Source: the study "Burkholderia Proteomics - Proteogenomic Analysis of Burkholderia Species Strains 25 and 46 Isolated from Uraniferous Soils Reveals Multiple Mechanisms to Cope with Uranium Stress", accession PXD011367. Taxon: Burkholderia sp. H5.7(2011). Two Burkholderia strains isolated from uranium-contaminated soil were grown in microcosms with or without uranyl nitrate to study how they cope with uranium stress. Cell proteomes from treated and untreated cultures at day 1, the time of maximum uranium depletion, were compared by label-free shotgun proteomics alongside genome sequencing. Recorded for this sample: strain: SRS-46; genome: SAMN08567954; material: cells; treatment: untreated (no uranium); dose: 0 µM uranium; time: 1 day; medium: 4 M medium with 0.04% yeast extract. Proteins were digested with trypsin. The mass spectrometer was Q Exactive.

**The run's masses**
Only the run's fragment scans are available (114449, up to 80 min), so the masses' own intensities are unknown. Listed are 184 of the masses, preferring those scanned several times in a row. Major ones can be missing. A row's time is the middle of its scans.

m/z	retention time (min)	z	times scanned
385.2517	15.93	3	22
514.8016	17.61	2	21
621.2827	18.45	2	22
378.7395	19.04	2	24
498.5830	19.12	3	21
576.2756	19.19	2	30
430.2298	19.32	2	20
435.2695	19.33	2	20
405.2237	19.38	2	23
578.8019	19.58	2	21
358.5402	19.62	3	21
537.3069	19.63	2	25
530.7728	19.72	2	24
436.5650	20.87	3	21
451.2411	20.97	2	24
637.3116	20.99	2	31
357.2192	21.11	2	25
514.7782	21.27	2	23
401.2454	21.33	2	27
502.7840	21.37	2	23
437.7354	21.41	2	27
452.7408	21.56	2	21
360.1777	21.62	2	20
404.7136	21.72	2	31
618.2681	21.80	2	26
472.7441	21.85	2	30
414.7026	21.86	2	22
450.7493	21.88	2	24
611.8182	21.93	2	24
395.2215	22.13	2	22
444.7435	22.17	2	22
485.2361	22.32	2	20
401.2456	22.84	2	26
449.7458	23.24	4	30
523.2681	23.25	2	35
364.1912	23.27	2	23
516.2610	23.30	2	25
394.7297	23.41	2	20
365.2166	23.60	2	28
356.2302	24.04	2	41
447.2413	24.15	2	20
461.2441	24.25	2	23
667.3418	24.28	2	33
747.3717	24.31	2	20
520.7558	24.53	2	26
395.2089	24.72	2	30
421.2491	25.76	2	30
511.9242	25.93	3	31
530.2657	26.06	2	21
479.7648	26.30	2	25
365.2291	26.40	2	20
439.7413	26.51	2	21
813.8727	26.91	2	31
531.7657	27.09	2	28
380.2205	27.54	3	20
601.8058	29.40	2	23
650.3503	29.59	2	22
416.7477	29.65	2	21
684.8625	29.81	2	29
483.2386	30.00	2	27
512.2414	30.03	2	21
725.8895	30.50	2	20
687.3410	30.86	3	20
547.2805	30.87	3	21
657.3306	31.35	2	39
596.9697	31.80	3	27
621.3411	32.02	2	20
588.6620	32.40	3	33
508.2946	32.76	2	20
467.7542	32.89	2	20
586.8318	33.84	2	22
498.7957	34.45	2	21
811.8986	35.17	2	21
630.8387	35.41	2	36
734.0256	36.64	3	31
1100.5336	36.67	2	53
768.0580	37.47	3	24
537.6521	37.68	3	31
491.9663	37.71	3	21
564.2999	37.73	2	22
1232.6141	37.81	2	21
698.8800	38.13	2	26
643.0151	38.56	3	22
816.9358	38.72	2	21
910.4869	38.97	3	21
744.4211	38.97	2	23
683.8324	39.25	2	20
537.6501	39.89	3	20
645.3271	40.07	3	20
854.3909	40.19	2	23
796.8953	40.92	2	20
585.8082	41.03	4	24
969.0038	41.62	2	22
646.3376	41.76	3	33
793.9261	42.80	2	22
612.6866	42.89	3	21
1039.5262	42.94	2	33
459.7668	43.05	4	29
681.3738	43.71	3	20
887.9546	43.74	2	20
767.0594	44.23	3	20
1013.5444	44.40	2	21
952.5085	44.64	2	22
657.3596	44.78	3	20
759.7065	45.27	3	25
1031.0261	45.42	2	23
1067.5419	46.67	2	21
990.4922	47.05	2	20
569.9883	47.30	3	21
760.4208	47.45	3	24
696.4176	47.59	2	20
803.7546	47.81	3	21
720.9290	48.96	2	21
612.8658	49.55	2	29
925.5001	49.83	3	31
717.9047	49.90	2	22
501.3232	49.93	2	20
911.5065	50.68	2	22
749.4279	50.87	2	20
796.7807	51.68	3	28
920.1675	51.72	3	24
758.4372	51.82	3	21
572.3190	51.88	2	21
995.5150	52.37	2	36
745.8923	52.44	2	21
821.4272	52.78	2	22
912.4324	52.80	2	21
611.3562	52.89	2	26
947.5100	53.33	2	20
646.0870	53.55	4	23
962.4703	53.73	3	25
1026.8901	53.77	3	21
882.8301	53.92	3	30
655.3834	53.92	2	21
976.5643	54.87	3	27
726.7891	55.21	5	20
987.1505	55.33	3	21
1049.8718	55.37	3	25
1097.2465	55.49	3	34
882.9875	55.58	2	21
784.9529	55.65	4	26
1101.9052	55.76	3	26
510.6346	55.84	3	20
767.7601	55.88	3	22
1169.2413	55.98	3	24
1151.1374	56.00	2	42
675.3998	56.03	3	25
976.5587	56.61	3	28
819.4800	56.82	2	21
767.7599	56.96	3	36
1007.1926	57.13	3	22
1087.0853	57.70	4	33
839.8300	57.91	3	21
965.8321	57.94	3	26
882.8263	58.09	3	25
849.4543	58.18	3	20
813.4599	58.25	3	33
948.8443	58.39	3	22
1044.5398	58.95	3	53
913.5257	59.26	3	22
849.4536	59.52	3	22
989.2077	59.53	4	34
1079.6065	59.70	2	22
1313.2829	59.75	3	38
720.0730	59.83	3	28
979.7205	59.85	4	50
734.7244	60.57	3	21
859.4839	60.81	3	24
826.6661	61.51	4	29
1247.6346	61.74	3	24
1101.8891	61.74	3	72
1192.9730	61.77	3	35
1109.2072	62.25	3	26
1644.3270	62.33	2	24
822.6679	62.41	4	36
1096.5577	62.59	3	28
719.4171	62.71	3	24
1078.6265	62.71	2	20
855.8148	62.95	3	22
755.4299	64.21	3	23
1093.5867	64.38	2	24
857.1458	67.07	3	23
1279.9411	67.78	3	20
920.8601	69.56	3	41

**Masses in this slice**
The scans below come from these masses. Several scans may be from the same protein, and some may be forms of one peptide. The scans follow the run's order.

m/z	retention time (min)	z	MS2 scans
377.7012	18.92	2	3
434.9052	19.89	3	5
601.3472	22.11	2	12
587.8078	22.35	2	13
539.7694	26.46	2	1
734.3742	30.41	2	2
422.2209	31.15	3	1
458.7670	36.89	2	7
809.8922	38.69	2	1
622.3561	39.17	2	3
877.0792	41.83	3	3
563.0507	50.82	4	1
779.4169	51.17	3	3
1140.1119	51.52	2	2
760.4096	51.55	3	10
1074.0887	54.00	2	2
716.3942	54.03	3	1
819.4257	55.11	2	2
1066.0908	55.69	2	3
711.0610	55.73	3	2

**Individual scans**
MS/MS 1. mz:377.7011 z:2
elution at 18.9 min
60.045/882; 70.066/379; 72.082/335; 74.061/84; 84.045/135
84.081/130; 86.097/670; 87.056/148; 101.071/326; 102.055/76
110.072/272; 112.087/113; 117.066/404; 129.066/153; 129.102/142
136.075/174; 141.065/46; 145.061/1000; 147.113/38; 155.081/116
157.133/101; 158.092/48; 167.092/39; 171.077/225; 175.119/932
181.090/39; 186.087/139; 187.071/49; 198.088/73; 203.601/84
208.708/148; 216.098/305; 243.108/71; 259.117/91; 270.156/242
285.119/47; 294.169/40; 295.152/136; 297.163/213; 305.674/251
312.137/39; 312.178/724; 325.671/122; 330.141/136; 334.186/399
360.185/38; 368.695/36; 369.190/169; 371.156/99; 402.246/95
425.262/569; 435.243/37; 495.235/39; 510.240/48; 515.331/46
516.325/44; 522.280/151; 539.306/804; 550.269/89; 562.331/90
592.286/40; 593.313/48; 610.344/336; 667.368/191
Putative peptide: SGAHGAVR
Conf.: 75%
Assignments:
60.045/882 a1; 70.066/379 ?; 72.082/335 immonium V; 74.061/84 ?; 84.045/135 ?
84.081/130 ?; 86.097/670 ?; 87.056/148 ?; 101.071/326 internal GA-CO; 102.055/76 ?
110.072/272 immonium H; 112.087/113 immonium R-NH3; 117.066/404 a2; 129.066/153 internal GA; 129.102/142 ?
136.075/174 ?; 141.065/46 ?; 145.061/1000 b2; 147.113/38 ?; 155.081/116 ?
157.133/101 ?; 158.092/48 y1-NH3; 167.092/39 ?; 171.077/225 ?; 175.119/932 y1
181.090/39 ?; 186.087/139 ?; 187.071/49 ?; 198.088/73 b3-H2O; 203.601/84 ?
208.708/148 ?; 216.098/305 b3; 243.108/71 ?; 259.117/91 ?; 270.156/242 y5^2
285.119/47 ?; 294.169/40 ?; 295.152/136 ?; 297.163/213 y6-NH3^2; 305.674/251 y6^2
312.137/39 ?; 312.178/724 ?; 325.671/122 y7-NH3^2; 330.141/136 ?; 334.186/399 y7^2
360.185/38 ?; 368.695/36 precursor-H2O^2; 369.190/169 precursor-NH3^2; 371.156/99 ?; 402.246/95 y4
425.262/569 ?; 435.243/37 ?; 495.235/39 ?; 510.240/48 ?; 515.331/46 ?
516.325/44 ?; 522.280/151 y5-NH3; 539.306/804 y5; 550.269/89 ?; 562.331/90 ?
592.286/40 ?; 593.313/48 y6-NH3; 610.344/336 y6; 667.368/191 y7

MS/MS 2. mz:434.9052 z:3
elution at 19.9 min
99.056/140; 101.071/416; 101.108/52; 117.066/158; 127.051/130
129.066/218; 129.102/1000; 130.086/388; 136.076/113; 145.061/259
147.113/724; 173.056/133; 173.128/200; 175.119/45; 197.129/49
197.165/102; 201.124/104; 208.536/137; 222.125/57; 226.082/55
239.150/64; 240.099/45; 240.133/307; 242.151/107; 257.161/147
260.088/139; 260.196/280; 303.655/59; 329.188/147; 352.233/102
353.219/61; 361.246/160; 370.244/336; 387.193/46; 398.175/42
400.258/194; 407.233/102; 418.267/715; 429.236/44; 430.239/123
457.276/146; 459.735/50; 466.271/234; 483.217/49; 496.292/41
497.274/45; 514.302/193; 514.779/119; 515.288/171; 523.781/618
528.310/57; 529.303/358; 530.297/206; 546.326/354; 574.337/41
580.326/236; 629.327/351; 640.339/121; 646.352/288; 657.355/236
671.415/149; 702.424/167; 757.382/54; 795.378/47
Putative peptide: KQLSGDQQASLK
Conf.: 99%
Assignments:
99.056/140 ?; 101.071/416 immonium Q; 101.108/52 a1; 117.066/158 internal SG-CO; 127.051/130 internal SG-H2O
129.066/218 ?; 129.102/1000 y1-H2O; 130.086/388 y1-NH3; 136.076/113 ?; 145.061/259 internal SG
147.113/724 y1; 173.056/133 internal GD; 173.128/200 ?; 175.119/45 ?; 197.129/49 ?
197.165/102 ?; 201.124/104 y4-NH3^2; 208.536/137 ?; 222.125/57 ?; 226.082/55 ?
239.150/64 b2-H2O; 240.099/45 ?; 240.133/307 b2-NH3; 242.151/107 internal QL; 257.161/147 b2
260.088/139 internal SGD; 260.196/280 y2; 303.655/59 ?; 329.188/147 y6-NH3^2; 352.233/102 b3-H2O
353.219/61 b3-NH3; 361.246/160 ?; 370.244/336 b3; 387.193/46 ?; 398.175/42 ?
400.258/194 y4-H2O; 407.233/102 ?; 418.267/715 y4; 429.236/44 precursor-NH3^3; 430.239/123 ?
457.276/146 b4; 459.735/50 ?; 466.271/234 ?; 483.217/49 ?; 496.292/41 b5-H2O
497.274/45 b5-NH3; 514.302/193 b5; 514.779/119 y10-H2O^2; 515.288/171 ?; 523.781/618 y10^2
528.310/57 y5-H2O; 529.303/358 y5-NH3; 530.297/206 ?; 546.326/354 y5; 574.337/41 ?
580.326/236 ?; 629.327/351 b6; 640.339/121 ?; 646.352/288 ?; 657.355/236 y6-NH3
671.415/149 ?; 702.424/167 ?; 757.382/54 b7; 795.378/47 ?

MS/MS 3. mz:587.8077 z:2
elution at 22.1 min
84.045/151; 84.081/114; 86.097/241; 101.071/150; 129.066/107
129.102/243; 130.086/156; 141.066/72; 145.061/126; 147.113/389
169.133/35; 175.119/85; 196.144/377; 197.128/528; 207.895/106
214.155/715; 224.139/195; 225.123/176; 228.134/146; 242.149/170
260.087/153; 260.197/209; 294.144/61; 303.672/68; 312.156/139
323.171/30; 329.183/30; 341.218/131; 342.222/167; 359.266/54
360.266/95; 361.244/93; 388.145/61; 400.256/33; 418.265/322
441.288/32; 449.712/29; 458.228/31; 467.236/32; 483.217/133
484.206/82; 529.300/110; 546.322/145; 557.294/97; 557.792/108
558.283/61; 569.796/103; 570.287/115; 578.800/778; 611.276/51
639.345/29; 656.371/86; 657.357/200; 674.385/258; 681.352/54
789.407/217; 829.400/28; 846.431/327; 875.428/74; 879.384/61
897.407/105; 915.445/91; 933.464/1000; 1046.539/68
Compared with scan 2, this peptide measures about 128.09 Da lighter. Recurring here: scan 2's y1, y2, y4 and y5. Shifted by that mass: that scan's b3 to 242.149 (b2 here), b4 to 329.183 (b3 here).
Putative peptide: QLSGDQQASLK
Conf.: 99%
Assignments:
84.045/151 immonium Q-NH3; 84.081/114 immonium K-NH3; 86.097/241 immonium L/I; 101.071/150 a1; 129.066/107 ?
129.102/243 y1-H2O; 130.086/156 y1-NH3; 141.066/72 ?; 145.061/126 internal SG; 147.113/389 y1
169.133/35 ?; 175.119/85 ?; 196.144/377 ?; 197.128/528 ?; 207.895/106 ?
214.155/715 a2; 224.139/195 b2-H2O; 225.123/176 b2-NH3; 228.134/146 ?; 242.149/170 b2
260.087/153 internal SGD; 260.197/209 y2; 294.144/61 ?; 303.672/68 ?; 312.156/139 b3-NH3
323.171/30 ?; 329.183/30 b3; 341.218/131 ?; 342.222/167 ?; 359.266/54 ?
360.266/95 ?; 361.244/93 ?; 388.145/61 internal SGDQ; 400.256/33 y4-H2O; 418.265/322 y4
441.288/32 ?; 449.712/29 ?; 458.228/31 y9-H2O^2; 467.236/32 y9^2; 483.217/133 b5-H2O
484.206/82 b5-NH3; 529.300/110 y5-NH3; 546.322/145 y5; 557.294/97 ?; 557.792/108 ?
558.283/61 ?; 569.796/103 ?; 570.287/115 ?; 578.800/778 precursor-H2O^2; 611.276/51 b6-H2O
639.345/29 ?; 656.371/86 y6-H2O; 657.357/200 y6-NH3; 674.385/258 y6; 681.352/54 ?
789.407/217 y7; 829.400/28 y8-NH3; 846.431/327 y8; 875.428/74 ?; 879.384/61 ?
897.407/105 b9-H2O; 915.445/91 y9-H2O; 933.464/1000 y9; 1046.539/68 y10

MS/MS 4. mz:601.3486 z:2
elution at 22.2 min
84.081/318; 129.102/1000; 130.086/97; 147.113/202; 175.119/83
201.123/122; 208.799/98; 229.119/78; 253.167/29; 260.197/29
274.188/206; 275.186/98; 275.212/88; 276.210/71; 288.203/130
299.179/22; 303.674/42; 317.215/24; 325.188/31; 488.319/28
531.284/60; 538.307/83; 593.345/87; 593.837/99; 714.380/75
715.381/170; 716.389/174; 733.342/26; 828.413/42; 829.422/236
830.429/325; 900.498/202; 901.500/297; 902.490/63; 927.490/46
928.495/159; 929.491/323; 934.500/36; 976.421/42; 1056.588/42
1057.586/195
Putative peptide: no confident match

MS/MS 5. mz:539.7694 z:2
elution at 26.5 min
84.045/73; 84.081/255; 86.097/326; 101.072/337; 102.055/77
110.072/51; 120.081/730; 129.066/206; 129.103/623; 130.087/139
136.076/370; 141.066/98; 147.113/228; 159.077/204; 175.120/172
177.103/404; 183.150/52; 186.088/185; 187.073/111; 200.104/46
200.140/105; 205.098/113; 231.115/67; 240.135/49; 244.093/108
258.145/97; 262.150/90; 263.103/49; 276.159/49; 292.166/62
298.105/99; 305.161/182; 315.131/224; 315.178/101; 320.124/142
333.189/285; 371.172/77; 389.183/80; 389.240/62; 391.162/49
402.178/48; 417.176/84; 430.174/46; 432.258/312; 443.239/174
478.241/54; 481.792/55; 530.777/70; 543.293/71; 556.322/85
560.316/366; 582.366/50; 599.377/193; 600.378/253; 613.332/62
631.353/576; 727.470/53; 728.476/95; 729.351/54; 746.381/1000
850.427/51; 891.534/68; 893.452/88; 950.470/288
Putative peptide: GAGFDAQVASR
Conf.: 99%
Assignments:
84.045/73 immonium Q-NH3; 84.081/255 ?; 86.097/326 ?; 101.072/337 a2; 102.055/77 ?
110.072/51 ?; 120.081/730 immonium F; 129.066/206 b2; 129.103/623 ?; 130.087/139 ?
136.076/370 ?; 141.066/98 internal AS-H2O; 147.113/228 ?; 159.077/204 internal AS; 175.120/172 y1
177.103/404 internal GF-CO; 183.150/52 ?; 186.088/185 b3; 187.073/111 internal DA; 200.104/46 internal AQ
200.140/105 ?; 205.098/113 internal GF; 231.115/67 ?; 240.135/49 internal VAS-H2O; 244.093/108 ?
258.145/97 internal VAS; 262.150/90 y2; 263.103/49 internal FD; 276.159/49 ?; 292.166/62 ?
298.105/99 ?; 305.161/182 ?; 315.131/224 internal DAQ; 315.178/101 y3-H2O; 320.124/142 internal GFD
333.189/285 y3; 371.172/77 ?; 389.183/80 ?; 389.240/62 ?; 391.162/49 internal AGFD
402.178/48 ?; 417.176/84 ?; 430.174/46 b5-H2O; 432.258/312 y4; 443.239/174 ?
478.241/54 ?; 481.792/55 ?; 530.777/70 ?; 543.293/71 y5-NH3; 556.322/85 ?
560.316/366 y5; 582.366/50 ?; 599.377/193 ?; 600.378/253 ?; 613.332/62 ?
631.353/576 y6; 727.470/53 ?; 728.476/95 ?; 729.351/54 y7-NH3; 746.381/1000 y7
850.427/51 ?; 891.534/68 ?; 893.452/88 y8; 950.470/288 y9

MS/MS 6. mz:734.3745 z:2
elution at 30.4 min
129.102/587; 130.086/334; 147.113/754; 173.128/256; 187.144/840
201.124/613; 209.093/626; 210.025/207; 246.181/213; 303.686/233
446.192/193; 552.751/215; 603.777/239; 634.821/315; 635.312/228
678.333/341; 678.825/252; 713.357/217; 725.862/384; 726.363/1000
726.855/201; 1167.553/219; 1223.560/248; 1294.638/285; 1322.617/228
Putative peptide: none found

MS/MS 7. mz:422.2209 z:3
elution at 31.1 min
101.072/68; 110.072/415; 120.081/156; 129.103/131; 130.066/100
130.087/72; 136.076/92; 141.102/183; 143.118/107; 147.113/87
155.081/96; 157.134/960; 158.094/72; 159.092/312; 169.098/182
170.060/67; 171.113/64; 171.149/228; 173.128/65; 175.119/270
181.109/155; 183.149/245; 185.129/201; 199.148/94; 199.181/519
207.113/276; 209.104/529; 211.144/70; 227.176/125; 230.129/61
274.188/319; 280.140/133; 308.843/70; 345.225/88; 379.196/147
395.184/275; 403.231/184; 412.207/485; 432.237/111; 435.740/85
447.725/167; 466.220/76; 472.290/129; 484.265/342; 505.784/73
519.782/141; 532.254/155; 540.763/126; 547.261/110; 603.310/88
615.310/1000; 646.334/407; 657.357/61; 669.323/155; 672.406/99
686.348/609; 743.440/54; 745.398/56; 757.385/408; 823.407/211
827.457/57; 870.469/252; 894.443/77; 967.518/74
Putative peptide: ALWAHAPDEVR
Conf.: 99%
Assignments:
101.072/68 ?; 110.072/415 immonium H; 120.081/156 ?; 129.103/131 ?; 130.066/100 ?
130.087/72 ?; 136.076/92 ?; 141.102/183 internal AP-CO; 143.118/107 ?; 147.113/87 ?
155.081/96 ?; 157.134/960 a2; 158.094/72 y1-NH3; 159.092/312 immonium W; 169.098/182 internal AP
170.060/67 ?; 171.113/64 ?; 171.149/228 ?; 173.128/65 ?; 175.119/270 y1
181.109/155 internal AH-CO; 183.149/245 ?; 185.129/201 b2; 199.148/94 ?; 199.181/519 ?
207.113/276 ?; 209.104/529 internal AH; 211.144/70 ?; 227.176/125 ?; 230.129/61 ?
274.188/319 y2; 280.140/133 internal AHA; 308.843/70 ?; 345.225/88 ?; 379.196/147 ?
395.184/275 internal WAH; 403.231/184 y3; 412.207/485 y7^2; 432.237/111 ?; 435.740/85 ?
447.725/167 y8^2; 466.220/76 internal WAHA; 472.290/129 ?; 484.265/342 ?; 505.784/73 ?
519.782/141 ?; 532.254/155 y9-NH3^2; 540.763/126 y9^2; 547.261/110 ?; 603.310/88 ?
615.310/1000 y5; 646.334/407 ?; 657.357/61 ?; 669.323/155 y6-NH3; 672.406/99 ?
686.348/609 y6; 743.440/54 ?; 745.398/56 ?; 757.385/408 ?; 823.407/211 y7
827.457/57 ?; 870.469/252 ?; 894.443/77 y8; 967.518/74 ?

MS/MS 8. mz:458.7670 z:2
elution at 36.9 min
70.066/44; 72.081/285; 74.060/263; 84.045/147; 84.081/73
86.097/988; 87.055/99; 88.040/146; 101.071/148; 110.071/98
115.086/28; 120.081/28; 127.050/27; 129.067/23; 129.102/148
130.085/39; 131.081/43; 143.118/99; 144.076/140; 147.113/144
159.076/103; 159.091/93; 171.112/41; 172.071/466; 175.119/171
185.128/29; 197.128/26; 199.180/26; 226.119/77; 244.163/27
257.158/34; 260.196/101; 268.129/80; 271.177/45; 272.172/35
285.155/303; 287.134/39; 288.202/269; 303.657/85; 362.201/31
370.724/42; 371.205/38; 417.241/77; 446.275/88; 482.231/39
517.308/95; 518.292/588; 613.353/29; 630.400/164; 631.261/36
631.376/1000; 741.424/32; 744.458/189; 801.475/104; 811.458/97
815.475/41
Putative peptide: TGQLAWLK
Conf.: 98%
Assignments:
70.066/44 ?; 72.081/285 ?; 74.060/263 a1; 84.045/147 immonium Q-NH3; 84.081/73 immonium K-NH3
86.097/988 immonium L/I; 87.055/99 ?; 88.040/146 ?; 101.071/148 immonium Q; 110.071/98 ?
115.086/28 ?; 120.081/28 ?; 127.050/27 ?; 129.067/23 ?; 129.102/148 y1-H2O
130.085/39 y1-NH3; 131.081/43 a2; 143.118/99 ?; 144.076/140 ?; 147.113/144 y1
159.076/103 b2; 159.091/93 immonium W; 171.112/41 ?; 172.071/466 ?; 175.119/171 ?
185.128/29 ?; 197.128/26 ?; 199.180/26 ?; 226.119/77 ?; 244.163/27 ?
257.158/34 ?; 260.196/101 y2; 268.129/80 ?; 271.177/45 ?; 272.172/35 ?
285.155/303 ?; 287.134/39 b3; 288.202/269 ?; 303.657/85 ?; 362.201/31 ?
370.724/42 ?; 371.205/38 internal LAW; 417.241/77 ?; 446.275/88 y3; 482.231/39 ?
517.308/95 y4; 518.292/588 ?; 613.353/29 ?; 630.400/164 y5; 631.261/36 ?
631.376/1000 ?; 741.424/32 y6-NH3; 744.458/189 ?; 801.475/104 ?; 811.458/97 ?
815.475/41 y7
Probably co-isolated: NGLLTELR, 2+, precursor 458.27. Ions: b2 = 172.071; y1 = 175.119; b3 = 285.155; y2 = 288.202; y4 = 518.292; y5 = 631.376; y6 = 744.458; y7 = 801.475

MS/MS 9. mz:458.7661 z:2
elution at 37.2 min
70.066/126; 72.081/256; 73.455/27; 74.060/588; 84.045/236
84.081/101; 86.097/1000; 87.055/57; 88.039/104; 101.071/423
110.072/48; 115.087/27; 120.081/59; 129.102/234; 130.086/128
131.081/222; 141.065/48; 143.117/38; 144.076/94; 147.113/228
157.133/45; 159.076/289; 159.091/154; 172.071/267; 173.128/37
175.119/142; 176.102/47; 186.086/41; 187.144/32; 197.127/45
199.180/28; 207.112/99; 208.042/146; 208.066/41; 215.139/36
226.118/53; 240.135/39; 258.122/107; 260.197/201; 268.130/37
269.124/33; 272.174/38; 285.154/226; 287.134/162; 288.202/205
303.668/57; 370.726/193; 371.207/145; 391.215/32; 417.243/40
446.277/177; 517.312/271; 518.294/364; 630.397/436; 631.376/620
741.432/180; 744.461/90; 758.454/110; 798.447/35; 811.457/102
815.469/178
Same precursor as scan 8 and at about the same time. The peaks in common include that scan's b2, b3, y1, y2, y3, y4, y5 and y7.
Putative peptide: TGQLAWLK
Conf.: 99%
Assignments:
70.066/126 ?; 72.081/256 ?; 73.455/27 ?; 74.060/588 a1; 84.045/236 immonium Q-NH3
84.081/101 immonium K-NH3; 86.097/1000 immonium L/I; 87.055/57 ?; 88.039/104 ?; 101.071/423 immonium Q
110.072/48 ?; 115.087/27 ?; 120.081/59 ?; 129.102/234 y1-H2O; 130.086/128 y1-NH3
131.081/222 a2; 141.065/48 b2-H2O; 143.117/38 ?; 144.076/94 ?; 147.113/228 y1
157.133/45 ?; 159.076/289 b2; 159.091/154 immonium W; 172.071/267 ?; 173.128/37 ?
175.119/142 ?; 176.102/47 ?; 186.086/41 internal GQ; 187.144/32 ?; 197.127/45 ?
199.180/28 ?; 207.112/99 ?; 208.042/146 ?; 208.066/41 ?; 215.139/36 ?
226.118/53 ?; 240.135/39 ?; 258.122/107 internal AW; 260.197/201 y2; 268.130/37 ?
269.124/33 b3-H2O; 272.174/38 ?; 285.154/226 ?; 287.134/162 b3; 288.202/205 ?
303.668/57 ?; 370.726/193 ?; 371.207/145 internal LAW; 391.215/32 ?; 417.243/40 ?
446.277/177 y3; 517.312/271 y4; 518.294/364 ?; 630.397/436 y5; 631.376/620 ?
741.432/180 y6-NH3; 744.461/90 ?; 758.454/110 y6; 798.447/35 y7-NH3; 811.457/102 ?
815.469/178 y7
Probably co-isolated: NGLLTELR, 2+, precursor 458.27. Ions: b2 = 172.071; y1 = 175.119; b3 = 285.154; y2 = 288.202; y3 = 417.243; y4 = 518.294; y5 = 631.376; y6 = 744.461

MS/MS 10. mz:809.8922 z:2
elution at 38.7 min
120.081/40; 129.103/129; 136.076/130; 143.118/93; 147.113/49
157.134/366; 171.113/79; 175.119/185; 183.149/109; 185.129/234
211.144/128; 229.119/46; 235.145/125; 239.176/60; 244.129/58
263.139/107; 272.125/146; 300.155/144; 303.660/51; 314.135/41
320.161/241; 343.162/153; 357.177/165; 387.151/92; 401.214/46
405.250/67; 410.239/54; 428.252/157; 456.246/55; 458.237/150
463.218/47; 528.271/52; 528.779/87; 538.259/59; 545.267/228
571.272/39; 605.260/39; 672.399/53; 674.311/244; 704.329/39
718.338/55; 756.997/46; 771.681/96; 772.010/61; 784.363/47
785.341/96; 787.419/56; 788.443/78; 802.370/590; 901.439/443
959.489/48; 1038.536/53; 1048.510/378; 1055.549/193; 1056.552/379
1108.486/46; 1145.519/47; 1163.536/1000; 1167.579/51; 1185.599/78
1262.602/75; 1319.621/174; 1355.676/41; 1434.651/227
Putative peptide: ALDGVDFVQESGPER
Conf.: 99%
Assignments:
120.081/40 immonium F; 129.103/129 ?; 136.076/130 ?; 143.118/93 ?; 147.113/49 ?
157.134/366 a2; 171.113/79 ?; 175.119/185 y1; 183.149/109 ?; 185.129/234 b2
211.144/128 ?; 229.119/46 internal LD; 235.145/125 ?; 239.176/60 ?; 244.129/58 ?
263.139/107 ?; 272.125/146 internal DGV; 300.155/144 b3; 303.660/51 ?; 314.135/41 ?
320.161/241 ?; 343.162/153 ?; 357.177/165 b4; 387.151/92 internal DGVD; 401.214/46 y3
405.250/67 ?; 410.239/54 ?; 428.252/157 a5; 456.246/55 b5; 458.237/150 y4
463.218/47 ?; 528.271/52 ?; 528.779/87 ?; 538.259/59 ?; 545.267/228 y5
571.272/39 b6; 605.260/39 ?; 672.399/53 ?; 674.311/244 y6; 704.329/39 ?
718.338/55 b7; 756.997/46 ?; 771.681/96 ?; 772.010/61 ?; 784.363/47 y7-H2O
785.341/96 y7-NH3; 787.419/56 ?; 788.443/78 ?; 802.370/590 y7; 901.439/443 y8
959.489/48 ?; 1038.536/53 ?; 1048.510/378 y9; 1055.549/193 ?; 1056.552/379 ?
1108.486/46 ?; 1145.519/47 y10-H2O; 1163.536/1000 y10; 1167.579/51 ?; 1185.599/78 ?
1262.602/75 y11; 1319.621/174 y12; 1355.676/41 ?; 1434.651/227 y13

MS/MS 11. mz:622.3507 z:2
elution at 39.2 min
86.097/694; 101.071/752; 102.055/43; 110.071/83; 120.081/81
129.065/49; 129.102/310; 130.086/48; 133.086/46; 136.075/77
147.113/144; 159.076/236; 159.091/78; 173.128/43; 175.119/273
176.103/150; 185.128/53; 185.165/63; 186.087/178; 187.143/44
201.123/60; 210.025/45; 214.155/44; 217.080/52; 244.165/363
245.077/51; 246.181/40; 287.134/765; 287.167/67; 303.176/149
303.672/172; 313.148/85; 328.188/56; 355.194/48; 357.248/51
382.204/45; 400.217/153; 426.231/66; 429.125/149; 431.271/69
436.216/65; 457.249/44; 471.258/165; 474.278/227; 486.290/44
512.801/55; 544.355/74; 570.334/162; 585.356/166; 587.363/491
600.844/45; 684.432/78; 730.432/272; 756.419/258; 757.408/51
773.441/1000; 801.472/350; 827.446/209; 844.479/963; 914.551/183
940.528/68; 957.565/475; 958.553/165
Compared with scan 8, this peptide measures about 327.17 Da heavier. Shared peaks include that scan's b2 and b3. Moved by the same mass: that scan's y1 to 474.278 (y3 here), y2 to 587.363 (y4 here), y3 to 773.441 (y5 here), y4 to 844.479 (y6 here), y5 to 957.565 (y7 here).
Putative peptide: TGQLAWLK[Carbamyl]QR
Conf.: 90%
Assignments:
86.097/694 immonium L/I; 101.071/752 immonium Q; 102.055/43 ?; 110.071/83 ?; 120.081/81 ?
129.065/49 ?; 129.102/310 ?; 130.086/48 ?; 133.086/46 ?; 136.075/77 ?
147.113/144 ?; 159.076/236 b2; 159.091/78 immonium W; 173.128/43 ?; 175.119/273 y1
176.103/150 ?; 185.128/53 internal LA; 185.165/63 ?; 186.087/178 internal GQ; 187.143/44 ?
201.123/60 ?; 210.025/45 ?; 214.155/44 ?; 217.080/52 ?; 244.165/363 ?
245.077/51 ?; 246.181/40 ?; 287.134/765 b3; 287.167/67 ?; 303.176/149 y2
303.672/172 ?; 313.148/85 ?; 328.188/56 ?; 355.194/48 ?; 357.248/51 ?
382.204/45 b4-H2O; 400.217/153 b4; 426.231/66 ?; 429.125/149 ?; 431.271/69 ?
436.216/65 ?; 457.249/44 y3-NH3; 471.258/165 b5; 474.278/227 y3; 486.290/44 ?
512.801/55 ?; 544.355/74 ?; 570.334/162 y4-NH3; 585.356/166 ?; 587.363/491 y4
600.844/45 ?; 684.432/78 ?; 730.432/272 ?; 756.419/258 y5-NH3; 757.408/51 ?
773.441/1000 y5; 801.472/350 ?; 827.446/209 y6-NH3; 844.479/963 y6; 914.551/183 ?
940.528/68 y7-NH3; 957.565/475 y7; 958.553/165 ?

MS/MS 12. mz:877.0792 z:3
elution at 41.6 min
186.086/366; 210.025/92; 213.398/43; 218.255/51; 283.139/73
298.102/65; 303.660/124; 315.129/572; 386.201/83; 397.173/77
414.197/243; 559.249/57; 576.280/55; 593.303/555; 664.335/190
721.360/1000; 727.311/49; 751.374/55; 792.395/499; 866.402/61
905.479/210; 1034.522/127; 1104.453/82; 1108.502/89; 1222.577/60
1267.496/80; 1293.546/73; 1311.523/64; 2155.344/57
Putative peptide: unassigned

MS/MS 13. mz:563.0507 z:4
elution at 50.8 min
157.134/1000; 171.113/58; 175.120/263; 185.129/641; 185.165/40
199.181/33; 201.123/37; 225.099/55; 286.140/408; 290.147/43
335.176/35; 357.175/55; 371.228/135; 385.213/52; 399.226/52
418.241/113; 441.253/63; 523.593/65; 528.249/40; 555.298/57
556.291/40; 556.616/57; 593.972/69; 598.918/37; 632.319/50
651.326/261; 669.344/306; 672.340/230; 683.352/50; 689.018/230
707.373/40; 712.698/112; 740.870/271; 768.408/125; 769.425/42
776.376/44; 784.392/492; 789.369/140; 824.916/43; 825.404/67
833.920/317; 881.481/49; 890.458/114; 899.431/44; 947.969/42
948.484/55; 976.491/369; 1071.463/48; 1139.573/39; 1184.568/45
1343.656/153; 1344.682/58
Putative peptide: IALGDIVSHGFEELVNHKDR
Conf.: 99%
Assignments:
157.134/1000 a2; 171.113/58 internal LG; 175.120/263 y1; 185.129/641 b2; 185.165/40 ?
199.181/33 ?; 201.123/37 ?; 225.099/55 internal SH; 286.140/408 internal LGD; 290.147/43 y2
335.176/35 y5^2; 357.175/55 internal ALGD; 371.228/135 ?; 385.213/52 ?; 399.226/52 internal LGDI
418.241/113 y3; 441.253/63 y7^2; 523.593/65 ?; 528.249/40 ?; 555.298/57 y4
556.291/40 y14^3; 556.616/57 ?; 593.972/69 y15^3; 598.918/37 ?; 632.319/50 y16^3
651.326/261 y17^3; 669.344/306 y5; 672.340/230 y11^2; 683.352/50 ?; 689.018/230 y18^3
707.373/40 ?; 712.698/112 y19^3; 740.870/271 y12^2; 768.408/125 y6; 769.425/42 ?
776.376/44 ?; 784.392/492 y13^2; 789.369/140 ?; 824.916/43 y14-H2O^2; 825.404/67 y14-NH3^2
833.920/317 y14^2; 881.481/49 y7; 890.458/114 y15^2; 899.431/44 ?; 947.969/42 y16^2
948.484/55 ?; 976.491/369 y17^2; 1071.463/48 ?; 1139.573/39 y9; 1184.568/45 ?
1343.656/153 y11; 1344.682/58 ?

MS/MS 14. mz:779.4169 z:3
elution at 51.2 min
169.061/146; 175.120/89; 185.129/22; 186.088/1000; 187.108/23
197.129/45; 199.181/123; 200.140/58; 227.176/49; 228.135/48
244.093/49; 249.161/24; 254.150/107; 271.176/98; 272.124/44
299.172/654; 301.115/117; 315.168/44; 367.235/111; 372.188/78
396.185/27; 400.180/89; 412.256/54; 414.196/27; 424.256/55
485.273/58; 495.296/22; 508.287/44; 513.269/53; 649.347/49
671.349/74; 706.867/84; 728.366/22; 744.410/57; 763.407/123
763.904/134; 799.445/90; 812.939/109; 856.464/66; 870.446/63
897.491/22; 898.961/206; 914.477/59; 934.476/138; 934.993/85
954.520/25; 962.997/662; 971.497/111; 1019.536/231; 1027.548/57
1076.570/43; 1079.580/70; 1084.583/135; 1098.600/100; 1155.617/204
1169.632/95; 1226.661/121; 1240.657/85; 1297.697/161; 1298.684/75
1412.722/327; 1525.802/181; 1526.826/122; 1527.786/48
Putative peptide: ANLLGAGDVLDAAALD[Carbamidomethyl]KYSFVR
Conf.: 60%
Could also be: ANLLGAGDVLDAAALDK[Carbamidomethyl]YSFVR - 10%
Too few site-determining ions to place the modification firmly.
Assignments (best match):
169.061/146 b2-NH3; 175.120/89 y1; 185.129/22 internal AL; 186.088/1000 b2; 187.108/23 ?
197.129/45 ?; 199.181/123 internal LL-CO; 200.140/58 internal NL-CO; 227.176/49 internal LL; 228.135/48 internal NL
244.093/49 internal AGD; 249.161/24 ?; 254.150/107 ?; 271.176/98 a3; 272.124/44 internal GDV
299.172/654 b3; 301.115/117 internal GAGD; 315.168/44 ?; 367.235/111 ?; 372.188/78 ?
396.185/27 ?; 400.180/89 ?; 412.256/54 b4; 414.196/27 ?; 424.256/55 ?
485.273/58 internal ALD[Carbamidomethyl]K; 495.296/22 ?; 508.287/44 y4; 513.269/53 ?; 649.347/49 y11^2
671.349/74 y5; 706.867/84 y12^2; 728.366/22 ?; 744.410/57 ?; 763.407/123 y13^2
763.904/134 y13^2+i; 799.445/90 y6; 812.939/109 y14^2; 856.464/66 ?; 870.446/63 y15^2
897.491/22 ?; 898.961/206 y16^2; 914.477/59 ?; 934.476/138 y17^2; 934.993/85 ?
954.520/25 ?; 962.997/662 y18^2; 971.497/111 y7; 1019.536/231 y19^2; 1027.548/57 ?
1076.570/43 ?; 1079.580/70 ?; 1084.583/135 y8; 1098.600/100 ?; 1155.617/204 y9
1169.632/95 ?; 1226.661/121 y10; 1240.657/85 ?; 1297.697/161 y11; 1298.684/75 ?
1412.722/327 y12; 1525.802/181 y13; 1526.826/122 ?; 1527.786/48 ?

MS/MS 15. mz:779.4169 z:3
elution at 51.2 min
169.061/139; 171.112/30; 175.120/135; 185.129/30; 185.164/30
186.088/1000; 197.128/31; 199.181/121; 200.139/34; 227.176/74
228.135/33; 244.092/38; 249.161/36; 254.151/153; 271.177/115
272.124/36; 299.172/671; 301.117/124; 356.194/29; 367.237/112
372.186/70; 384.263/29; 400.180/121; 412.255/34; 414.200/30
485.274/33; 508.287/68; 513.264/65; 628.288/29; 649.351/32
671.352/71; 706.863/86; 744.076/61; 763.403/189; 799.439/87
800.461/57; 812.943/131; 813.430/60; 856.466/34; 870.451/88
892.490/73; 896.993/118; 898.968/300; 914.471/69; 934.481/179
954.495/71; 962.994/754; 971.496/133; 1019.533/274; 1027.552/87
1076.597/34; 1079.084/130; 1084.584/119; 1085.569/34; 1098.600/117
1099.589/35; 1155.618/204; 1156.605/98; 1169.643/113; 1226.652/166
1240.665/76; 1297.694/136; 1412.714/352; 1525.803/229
Putative peptide: ANLLGAGDVLDAAALD[Carbamidomethyl]KYSFVR
Conf.: 55%
Could also be: ANLLGAGDVLDAAALDK[Carbamidomethyl]YSFVR - 15%
Too few site-determining ions to place the modification firmly.
Assignments (best match):
169.061/139 b2-NH3; 171.112/30 internal LG; 175.120/135 y1; 185.129/30 internal AL; 185.164/30 ?
186.088/1000 b2; 197.128/31 ?; 199.181/121 internal LL-CO; 200.139/34 internal NL-CO; 227.176/74 internal LL
228.135/33 internal NL; 244.092/38 internal AGD; 249.161/36 ?; 254.151/153 ?; 271.177/115 a3
272.124/36 internal GDV; 299.172/671 b3; 301.117/124 internal GAGD; 356.194/29 ?; 367.237/112 ?
372.186/70 ?; 384.263/29 a4; 400.180/121 ?; 412.255/34 b4; 414.200/30 ?
485.274/33 internal ALD[Carbamidomethyl]K; 508.287/68 y4; 513.264/65 ?; 628.288/29 ?; 649.351/32 y11^2
671.352/71 y5; 706.863/86 y12^2; 744.076/61 ?; 763.403/189 y13^2; 799.439/87 y6
800.461/57 ?; 812.943/131 y14^2; 813.430/60 ?; 856.466/34 ?; 870.451/88 y15^2
892.490/73 ?; 896.993/118 ?; 898.968/300 y16^2; 914.471/69 ?; 934.481/179 y17^2
954.495/71 ?; 962.994/754 y18^2; 971.496/133 y7; 1019.533/274 y19^2; 1027.552/87 ?
1076.597/34 ?; 1079.084/130 ?; 1084.584/119 y8; 1085.569/34 ?; 1098.600/117 ?
1099.589/35 ?; 1155.618/204 y9; 1156.605/98 ?; 1169.643/113 ?; 1226.652/166 y10
1240.665/76 ?; 1297.694/136 y11; 1412.714/352 y12; 1525.803/229 y13

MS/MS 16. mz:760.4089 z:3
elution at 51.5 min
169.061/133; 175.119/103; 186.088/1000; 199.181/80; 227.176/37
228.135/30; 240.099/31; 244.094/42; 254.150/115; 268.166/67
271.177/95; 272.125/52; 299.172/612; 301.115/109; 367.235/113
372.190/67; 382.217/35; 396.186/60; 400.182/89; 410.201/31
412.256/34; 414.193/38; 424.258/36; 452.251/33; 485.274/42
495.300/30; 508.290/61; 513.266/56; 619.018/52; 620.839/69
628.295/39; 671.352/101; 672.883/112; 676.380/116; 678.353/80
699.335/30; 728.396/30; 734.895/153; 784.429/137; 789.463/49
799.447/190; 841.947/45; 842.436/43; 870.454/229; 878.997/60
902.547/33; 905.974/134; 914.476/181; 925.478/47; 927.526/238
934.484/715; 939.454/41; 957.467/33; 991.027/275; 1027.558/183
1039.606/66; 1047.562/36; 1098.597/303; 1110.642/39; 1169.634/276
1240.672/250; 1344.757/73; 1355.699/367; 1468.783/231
Putative peptide: ANLLGAGDVLDAAALDKYSFVR
Conf.: 99%
Assignments:
169.061/133 b2-NH3; 175.119/103 y1; 186.088/1000 b2; 199.181/80 internal LL-CO; 227.176/37 internal LL
228.135/30 internal NL; 240.099/31 ?; 244.094/42 internal AGD; 254.150/115 ?; 268.166/67 ?
271.177/95 a3; 272.125/52 internal GDV; 299.172/612 b3; 301.115/109 internal GAGD; 367.235/113 ?
372.190/67 ?; 382.217/35 ?; 396.186/60 ?; 400.182/89 ?; 410.201/31 ?
412.256/34 b4; 414.193/38 ?; 424.258/36 ?; 452.251/33 b5-NH3; 485.274/42 ?
495.300/30 ?; 508.290/61 y4; 513.266/56 ?; 619.018/52 ?; 620.839/69 y11^2
628.295/39 ?; 671.352/101 y5; 672.883/112 ?; 676.380/116 ?; 678.353/80 y12^2
699.335/30 ?; 728.396/30 ?; 734.895/153 y13^2; 784.429/137 y14^2; 789.463/49 ?
799.447/190 y6; 841.947/45 y15^2; 842.436/43 ?; 870.454/229 y16^2; 878.997/60 ?
902.547/33 ?; 905.974/134 y17^2; 914.476/181 y7; 925.478/47 y18-H2O^2; 927.526/238 ?
934.484/715 y18^2; 939.454/41 ?; 957.467/33 ?; 991.027/275 y19^2; 1027.558/183 y8
1039.606/66 ?; 1047.562/36 y20^2; 1098.597/303 y9; 1110.642/39 ?; 1169.634/276 y10
1240.672/250 y11; 1344.757/73 ?; 1355.699/367 y12; 1468.783/231 y13

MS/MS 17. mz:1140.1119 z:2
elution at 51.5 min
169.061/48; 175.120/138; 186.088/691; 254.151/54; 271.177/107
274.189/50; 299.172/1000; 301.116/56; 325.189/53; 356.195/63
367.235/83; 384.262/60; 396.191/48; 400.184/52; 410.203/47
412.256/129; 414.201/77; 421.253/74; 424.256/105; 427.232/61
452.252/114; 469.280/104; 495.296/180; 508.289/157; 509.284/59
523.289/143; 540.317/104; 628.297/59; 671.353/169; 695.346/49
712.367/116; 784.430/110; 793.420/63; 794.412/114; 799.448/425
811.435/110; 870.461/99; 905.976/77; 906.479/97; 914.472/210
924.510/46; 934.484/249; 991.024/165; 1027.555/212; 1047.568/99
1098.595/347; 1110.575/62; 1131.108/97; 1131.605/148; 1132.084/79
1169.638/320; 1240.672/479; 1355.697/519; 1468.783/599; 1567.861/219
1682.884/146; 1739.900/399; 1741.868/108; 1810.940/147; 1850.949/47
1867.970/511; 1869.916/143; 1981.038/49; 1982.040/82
Same neutral mass as scan 16, at another charge and at about the same time. Shared peaks include that scan's y12, y13, y14^2, y16^2, y17^2, y18^2, y19^2 and y20^2.
Putative peptide: ANLLGAGDVLDAAALDKYSFVR
Conf.: 99%
Assignments:
169.061/48 b2-NH3; 175.120/138 y1; 186.088/691 b2; 254.151/54 ?; 271.177/107 a3
274.189/50 y2; 299.172/1000 b3; 301.116/56 internal GAGD; 325.189/53 ?; 356.195/63 ?
367.235/83 ?; 384.262/60 a4; 396.191/48 ?; 400.184/52 ?; 410.203/47 ?
412.256/129 b4; 414.201/77 ?; 421.253/74 y3; 424.256/105 ?; 427.232/61 ?
452.252/114 b5-NH3; 469.280/104 b5; 495.296/180 ?; 508.289/157 y4; 509.284/59 ?
523.289/143 b6-NH3; 540.317/104 b6; 628.297/59 ?; 671.353/169 y5; 695.346/49 b8-NH3
712.367/116 b8; 784.430/110 y14^2; 793.420/63 b9-H2O; 794.412/114 b9-NH3; 799.448/425 y6
811.435/110 b9; 870.461/99 y16^2; 905.976/77 y17^2; 906.479/97 y17^2+i; 914.472/210 y7
924.510/46 b10; 934.484/249 y18^2; 991.024/165 y19^2; 1027.555/212 y8; 1047.568/99 y20^2
1098.595/347 y9; 1110.575/62 b12; 1131.108/97 precursor-H2O^2; 1131.605/148 precursor-NH3^2; 1132.084/79 ?
1169.638/320 y10; 1240.672/479 y11; 1355.697/519 y12; 1468.783/599 y13; 1567.861/219 y14
1682.884/146 y15; 1739.900/399 y16; 1741.868/108 ?; 1810.940/147 y17; 1850.949/47 y18-NH3
1867.970/511 y18; 1869.916/143 ?; 1981.038/49 y19; 1982.040/82 y19+i

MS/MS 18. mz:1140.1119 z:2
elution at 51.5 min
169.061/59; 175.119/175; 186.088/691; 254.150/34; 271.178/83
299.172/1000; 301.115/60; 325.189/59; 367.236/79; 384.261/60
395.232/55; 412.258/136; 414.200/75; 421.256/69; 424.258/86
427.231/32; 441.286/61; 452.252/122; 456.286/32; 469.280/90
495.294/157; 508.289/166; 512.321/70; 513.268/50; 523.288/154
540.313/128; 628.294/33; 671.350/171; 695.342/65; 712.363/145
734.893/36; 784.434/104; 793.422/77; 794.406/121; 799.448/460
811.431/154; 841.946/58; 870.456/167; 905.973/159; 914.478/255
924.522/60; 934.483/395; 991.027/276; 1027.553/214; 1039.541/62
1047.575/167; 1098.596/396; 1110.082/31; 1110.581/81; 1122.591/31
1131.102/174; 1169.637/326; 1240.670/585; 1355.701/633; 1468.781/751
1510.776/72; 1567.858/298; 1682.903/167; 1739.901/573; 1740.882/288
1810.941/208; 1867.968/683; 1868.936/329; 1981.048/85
Same precursor as scan 17 and at about the same time. Shared peaks include that scan's y16^2, y17, y17^2, y18, y18^2, y19, y19^2 and y20^2.
Putative peptide: ANLLGAGDVLDAAALDKYSFVR
Conf.: 99%
Assignments:
169.061/59 b2-NH3; 175.119/175 y1; 186.088/691 b2; 254.150/34 ?; 271.178/83 a3
299.172/1000 b3; 301.115/60 internal GAGD; 325.189/59 ?; 367.236/79 ?; 384.261/60 a4
395.232/55 b4-NH3; 412.258/136 b4; 414.200/75 ?; 421.256/69 y3; 424.258/86 ?
427.231/32 ?; 441.286/61 a5; 452.252/122 b5-NH3; 456.286/32 ?; 469.280/90 b5
495.294/157 ?; 508.289/166 y4; 512.321/70 a6; 513.268/50 ?; 523.288/154 b6-NH3
540.313/128 b6; 628.294/33 ?; 671.350/171 y5; 695.342/65 b8-NH3; 712.363/145 b8
734.893/36 y13^2; 784.434/104 y14^2; 793.422/77 b9-H2O; 794.406/121 b9-NH3; 799.448/460 y6
811.431/154 b9; 841.946/58 y15^2; 870.456/167 y16^2; 905.973/159 y17^2; 914.478/255 y7
924.522/60 b10; 934.483/395 y18^2; 991.027/276 y19^2; 1027.553/214 y8; 1039.541/62 b11
1047.575/167 y20^2; 1098.596/396 y9; 1110.082/31 ?; 1110.581/81 b12; 1122.591/31 ?
1131.102/174 precursor-H2O^2; 1169.637/326 y10; 1240.670/585 y11; 1355.701/633 y12; 1468.781/751 y13
1510.776/72 ?; 1567.858/298 y14; 1682.903/167 y15; 1739.901/573 y16; 1740.882/288 ?
1810.941/208 y17; 1867.968/683 y18; 1868.936/329 ?; 1981.048/85 y19

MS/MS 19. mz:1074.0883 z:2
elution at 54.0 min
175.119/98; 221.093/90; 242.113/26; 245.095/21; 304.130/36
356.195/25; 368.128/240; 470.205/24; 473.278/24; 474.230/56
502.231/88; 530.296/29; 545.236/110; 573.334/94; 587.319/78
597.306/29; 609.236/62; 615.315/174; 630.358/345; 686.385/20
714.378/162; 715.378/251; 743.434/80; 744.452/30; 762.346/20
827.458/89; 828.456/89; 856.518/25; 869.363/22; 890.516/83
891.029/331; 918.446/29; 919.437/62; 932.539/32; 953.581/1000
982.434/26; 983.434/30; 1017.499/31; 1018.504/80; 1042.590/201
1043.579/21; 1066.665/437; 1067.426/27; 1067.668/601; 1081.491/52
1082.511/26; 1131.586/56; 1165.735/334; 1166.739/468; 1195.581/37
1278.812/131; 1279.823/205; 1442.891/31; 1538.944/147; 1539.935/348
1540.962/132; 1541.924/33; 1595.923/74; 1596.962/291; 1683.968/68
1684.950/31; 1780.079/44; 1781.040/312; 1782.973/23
Putative peptide: YGM[Oxidation]PSGPYLVLPLLGPSTLR
Conf.: 99%
Assignments:
175.119/98 y1; 221.093/90 b2; 242.113/26 internal PSG; 245.095/21 internal M[Oxidation]P; 304.130/36 b3-CH4SO
356.195/25 ?; 368.128/240 b3; 470.205/24 ?; 473.278/24 internal PYLV; 474.230/56 ?
502.231/88 internal PSGPY; 530.296/29 ?; 545.236/110 b6-CH4SO; 573.334/94 y5; 587.319/78 ?
597.306/29 ?; 609.236/62 b6; 615.315/174 internal PSGPYL; 630.358/345 y6; 686.385/20 ?
714.378/162 ?; 715.378/251 ?; 743.434/80 y7; 744.452/30 ?; 762.346/20 ?
827.458/89 ?; 828.456/89 ?; 856.518/25 y8; 869.363/22 b8; 890.516/83 y17^2
891.029/331 ?; 918.446/29 ?; 919.437/62 ?; 932.539/32 ?; 953.581/1000 y9
982.434/26 b9; 983.434/30 b9+i; 1017.499/31 b10-CH4SO; 1018.504/80 ?; 1042.590/201 ?
1043.579/21 ?; 1066.665/437 y10; 1067.426/27 ?; 1067.668/601 ?; 1081.491/52 b10
1082.511/26 ?; 1131.586/56 ?; 1165.735/334 y11; 1166.739/468 y11+i; 1195.581/37 ?
1278.812/131 y12; 1279.823/205 y12+i; 1442.891/31 ?; 1538.944/147 y14; 1539.935/348 ?
1540.962/132 ?; 1541.924/33 ?; 1595.923/74 y15; 1596.962/291 ?; 1683.968/68 ?
1684.950/31 ?; 1780.079/44 ?; 1781.040/312 ?; 1782.973/23 ?

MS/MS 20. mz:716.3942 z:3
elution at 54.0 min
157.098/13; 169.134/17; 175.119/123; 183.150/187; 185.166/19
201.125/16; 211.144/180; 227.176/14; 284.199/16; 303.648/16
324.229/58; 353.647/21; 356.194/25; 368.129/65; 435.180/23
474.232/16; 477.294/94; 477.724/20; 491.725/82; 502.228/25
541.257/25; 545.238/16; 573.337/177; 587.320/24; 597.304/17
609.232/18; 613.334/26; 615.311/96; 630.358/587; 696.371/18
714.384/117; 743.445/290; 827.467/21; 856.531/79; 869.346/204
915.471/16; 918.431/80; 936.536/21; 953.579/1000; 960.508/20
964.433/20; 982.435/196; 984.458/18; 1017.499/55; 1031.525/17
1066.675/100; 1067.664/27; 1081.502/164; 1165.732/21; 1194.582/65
Same neutral mass as scan 19, in a different charge state and at about the same time. Shared peaks include that scan's b10, y1, y5, y6, y7, y8, y9 and y11.
Putative peptide: YGM[Oxidation]PSGPYLVLPLLGPSTLR
Conf.: 99%
Assignments:
157.098/13 ?; 169.134/17 ?; 175.119/123 y1; 183.150/187 internal LP-CO; 185.166/19 ?
201.125/16 ?; 211.144/180 internal LP; 227.176/14 internal LL; 284.199/16 internal LLG; 303.648/16 ?
324.229/58 internal LPL; 353.647/21 ?; 356.194/25 ?; 368.129/65 b3; 435.180/23 ?
474.232/16 ?; 477.294/94 y9^2; 477.724/20 ?; 491.725/82 ?; 502.228/25 internal PSGPY
541.257/25 ?; 545.238/16 b6-CH4SO; 573.337/177 y5; 587.320/24 ?; 597.304/17 ?
609.232/18 b6; 613.334/26 y6-NH3; 615.311/96 internal PSGPYL; 630.358/587 y6; 696.371/18 ?
714.384/117 ?; 743.445/290 y7; 827.467/21 ?; 856.531/79 y8; 869.346/204 b8
915.471/16 ?; 918.431/80 b9-CH4SO; 936.536/21 ?; 953.579/1000 y9; 960.508/20 ?
964.433/20 b9-H2O; 982.435/196 b9; 984.458/18 ?; 1017.499/55 b10-CH4SO; 1031.525/17 ?
1066.675/100 ?; 1067.664/27 ?; 1081.502/164 b10; 1165.732/21 y11; 1194.582/65 b11

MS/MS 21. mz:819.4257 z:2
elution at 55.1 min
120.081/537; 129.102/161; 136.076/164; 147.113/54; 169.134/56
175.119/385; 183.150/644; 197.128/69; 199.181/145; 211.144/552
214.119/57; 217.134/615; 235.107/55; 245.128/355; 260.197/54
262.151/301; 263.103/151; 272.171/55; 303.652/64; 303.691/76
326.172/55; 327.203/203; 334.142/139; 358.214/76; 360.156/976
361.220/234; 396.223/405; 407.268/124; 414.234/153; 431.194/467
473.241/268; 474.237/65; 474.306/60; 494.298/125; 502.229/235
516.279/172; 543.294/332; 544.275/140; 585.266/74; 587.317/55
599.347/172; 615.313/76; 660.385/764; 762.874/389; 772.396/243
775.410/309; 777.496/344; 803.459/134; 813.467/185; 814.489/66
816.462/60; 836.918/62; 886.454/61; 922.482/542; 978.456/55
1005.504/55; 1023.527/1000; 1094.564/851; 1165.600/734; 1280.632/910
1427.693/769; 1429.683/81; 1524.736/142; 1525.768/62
Putative peptide: no peptide assigned

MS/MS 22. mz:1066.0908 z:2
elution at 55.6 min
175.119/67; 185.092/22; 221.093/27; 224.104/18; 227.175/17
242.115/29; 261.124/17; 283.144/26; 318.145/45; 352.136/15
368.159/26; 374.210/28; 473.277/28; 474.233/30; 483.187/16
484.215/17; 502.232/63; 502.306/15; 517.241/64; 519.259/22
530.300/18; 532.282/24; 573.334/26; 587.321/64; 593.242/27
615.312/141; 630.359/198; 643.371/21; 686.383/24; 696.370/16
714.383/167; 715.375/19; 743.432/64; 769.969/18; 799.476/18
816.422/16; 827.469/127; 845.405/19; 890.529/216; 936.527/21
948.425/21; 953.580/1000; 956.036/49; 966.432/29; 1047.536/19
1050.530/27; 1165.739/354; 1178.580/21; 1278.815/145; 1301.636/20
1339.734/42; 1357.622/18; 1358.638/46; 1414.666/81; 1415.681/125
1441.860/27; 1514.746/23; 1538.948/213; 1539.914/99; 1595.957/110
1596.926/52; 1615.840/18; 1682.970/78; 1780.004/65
Compared with scan 20, this peptide measures about 15.99 Da lighter. Recurring here: that scan's y1, y5, y6, y7, y9 and y11. Shifted by that mass: that scan's b3 to 352.136, b6 to 593.242, b9 to 966.432, b11 to 1178.580.
Putative peptide: YGMPSGPYLVLPLLGPSTLR
Conf.: 99%
Assignments:
175.119/67 y1; 185.092/22 internal PS; 221.093/27 b2; 224.104/18 internal PSG-H2O; 227.175/17 internal LL
242.115/29 internal PSG; 261.124/17 internal PY; 283.144/26 ?; 318.145/45 internal GPY; 352.136/15 b3
368.159/26 ?; 374.210/28 internal PYL; 473.277/28 internal PYLV; 474.233/30 ?; 483.187/16 ?
484.215/17 ?; 502.232/63 internal PSGPY; 502.306/15 ?; 517.241/64 ?; 519.259/22 ?
530.300/18 ?; 532.282/24 ?; 573.334/26 y5; 587.321/64 ?; 593.242/27 b6
615.312/141 internal PSGPYL; 630.359/198 y6; 643.371/21 ?; 686.383/24 ?; 696.370/16 ?
714.383/167 ?; 715.375/19 ?; 743.432/64 y7; 769.969/18 y14^2; 799.476/18 ?
816.422/16 ?; 827.469/127 ?; 845.405/19 ?; 890.529/216 y17^2; 936.527/21 ?
948.425/21 b9-H2O; 953.580/1000 y9; 956.036/49 y18^2; 966.432/29 b9; 1047.536/19 ?
1050.530/27 ?; 1165.739/354 y11; 1178.580/21 b11; 1278.815/145 y12; 1301.636/20 ?
1339.734/42 ?; 1357.622/18 ?; 1358.638/46 ?; 1414.666/81 ?; 1415.681/125 ?
1441.860/27 y13; 1514.746/23 ?; 1538.948/213 y14; 1539.914/99 ?; 1595.957/110 y15
1596.926/52 ?; 1615.840/18 ?; 1682.970/78 y16; 1780.004/65 y17

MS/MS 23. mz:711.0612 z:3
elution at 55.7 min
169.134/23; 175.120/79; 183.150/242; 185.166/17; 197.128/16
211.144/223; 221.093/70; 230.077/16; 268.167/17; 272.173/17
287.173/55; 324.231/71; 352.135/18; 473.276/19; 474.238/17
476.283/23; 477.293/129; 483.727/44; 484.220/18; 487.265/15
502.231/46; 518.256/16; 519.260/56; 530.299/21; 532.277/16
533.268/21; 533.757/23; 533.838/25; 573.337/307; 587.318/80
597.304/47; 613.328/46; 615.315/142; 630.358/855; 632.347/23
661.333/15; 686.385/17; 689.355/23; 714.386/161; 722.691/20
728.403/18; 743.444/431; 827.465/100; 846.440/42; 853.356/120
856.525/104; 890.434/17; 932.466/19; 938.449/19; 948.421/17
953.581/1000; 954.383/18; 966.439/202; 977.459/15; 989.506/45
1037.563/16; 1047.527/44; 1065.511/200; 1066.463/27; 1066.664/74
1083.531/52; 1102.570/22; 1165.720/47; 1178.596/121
Same neutral mass as scan 22, at another charge and at about the same time. The peaks in common include that scan's b9, b11, y1, y5, y6, y7, y9 and y11.
Putative peptide: YGMPSGPYLVLPLLGPSTLR
Conf.: 99%
Assignments:
169.134/23 ?; 175.120/79 y1; 183.150/242 internal LP-CO; 185.166/17 ?; 197.128/16 ?
211.144/223 internal LP; 221.093/70 b2; 230.077/16 ?; 268.167/17 internal LGP; 272.173/17 ?
287.173/55 y5^2; 324.231/71 internal LPL; 352.135/18 b3; 473.276/19 internal PYLV; 474.238/17 ?
476.283/23 y4; 477.293/129 y9^2; 483.727/44 ?; 484.220/18 ?; 487.265/15 ?
502.231/46 internal PSGPY; 518.256/16 ?; 519.260/56 ?; 530.299/21 ?; 532.277/16 ?
533.268/21 ?; 533.757/23 ?; 533.838/25 y10^2; 573.337/307 y5; 587.318/80 ?
597.304/47 ?; 613.328/46 y6-NH3; 615.315/142 internal PSGPYL; 630.358/855 y6; 632.347/23 ?
661.333/15 ?; 686.385/17 ?; 689.355/23 ?; 714.386/161 ?; 722.691/20 ?
728.403/18 ?; 743.444/431 y7; 827.465/100 ?; 846.440/42 ?; 853.356/120 b8
856.525/104 y8; 890.434/17 ?; 932.466/19 ?; 938.449/19 a9; 948.421/17 b9-H2O
953.581/1000 y9; 954.383/18 ?; 966.439/202 b9; 977.459/15 ?; 989.506/45 ?
1037.563/16 ?; 1047.527/44 ?; 1065.511/200 b10; 1066.463/27 ?; 1066.664/74 y10
1083.531/52 ?; 1102.570/22 ?; 1165.720/47 y11; 1178.596/121 b11

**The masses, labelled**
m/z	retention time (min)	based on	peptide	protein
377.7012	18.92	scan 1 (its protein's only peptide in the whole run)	SGAHGAVR (uncertain)	Rhs element Vgr protein (A0ABN5D072), if the peptide is right (rests on one peptide)
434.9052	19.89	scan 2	KQLSGDQQASLK	Lysozyme inhibitor LprI-like N-terminal domain-containing protein (A0A108CSK1)
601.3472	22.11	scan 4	unknown	-
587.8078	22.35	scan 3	QLSGDQQASLK	Lysozyme inhibitor LprI-like N-terminal domain-containing protein (A0A108CSK1)
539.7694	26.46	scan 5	GAGFDAQVASR	SAM-dependent methyltransferase (A0ABD6Q6D8)
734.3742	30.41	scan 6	unknown	-
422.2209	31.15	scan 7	ALWAHAPDEVR	SAM-dependent methyltransferase (A0ABD6Q6D8)
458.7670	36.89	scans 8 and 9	TGQLAWLK	Lysozyme inhibitor LprI-like N-terminal domain-containing protein (A0A108CSK1)
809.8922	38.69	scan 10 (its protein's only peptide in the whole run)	ALDGVDFVQESGPER	3-hydroxyacyl-CoA dehydrogenase, NAD binding domain protein (A0AA89CFV3) (rests on one peptide)
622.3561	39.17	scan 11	TGQLAWLK[Carbamyl]QR	Lysozyme inhibitor LprI-like N-terminal domain-containing protein (A0A108CSK1)
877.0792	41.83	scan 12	unknown	-
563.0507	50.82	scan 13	IALGDIVSHGFEELVNHKDR	2,3-butanediol dehydrogenase (A0AAQ2BU49)
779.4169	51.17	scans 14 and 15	ANLLGAGDVLDAAALD[Carbamidomethyl]KYSFVR (uncertain)	ABC transporter (A0ABN5CVY4), if the peptide is right
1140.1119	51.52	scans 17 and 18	ANLLGAGDVLDAAALDKYSFVR	ABC transporter (A0ABN5CVY4)
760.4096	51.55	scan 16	ANLLGAGDVLDAAALDKYSFVR	ABC transporter (A0ABN5CVY4)
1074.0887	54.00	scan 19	YGM[Oxidation]PSGPYLVLPLLGPSTLR	ABC transporter (A0ABN5CVY4)
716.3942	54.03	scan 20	YGM[Oxidation]PSGPYLVLPLLGPSTLR	ABC transporter (A0ABN5CVY4)
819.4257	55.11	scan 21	unknown	-
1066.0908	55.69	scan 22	YGMPSGPYLVLPLLGPSTLR	ABC transporter (A0ABN5CVY4)
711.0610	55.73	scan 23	YGMPSGPYLVLPLLGPSTLR	ABC transporter (A0ABN5CVY4)

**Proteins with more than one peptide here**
- Scans 2, 3, 8, 9 and 11: 4 peptides of Lysozyme inhibitor LprI-like N-terminal domain-containing protein (WM16_05590, A0A108CSK1, Burkholderia ubonensis). These scans cover residues 59-80 of its 129 residues.
- Scans 5 and 7: 2 peptides of SAM-dependent methyltransferase (BGV66_10290, A0ABD6Q6D8, Burkholderia ubonensis). These scans cover residues 183-193 and 219-229 of its 250 residues.
- Scans 16, 17, 18, 19, 20, 22 and 23: 2 peptides of ABC transporter (CO711_10350, A0ABN5CVY4, Burkholderia cepacia). These scans cover residues 138-157 and 193-214 of its 321 residues. Scans 14 and 15 may belong here too.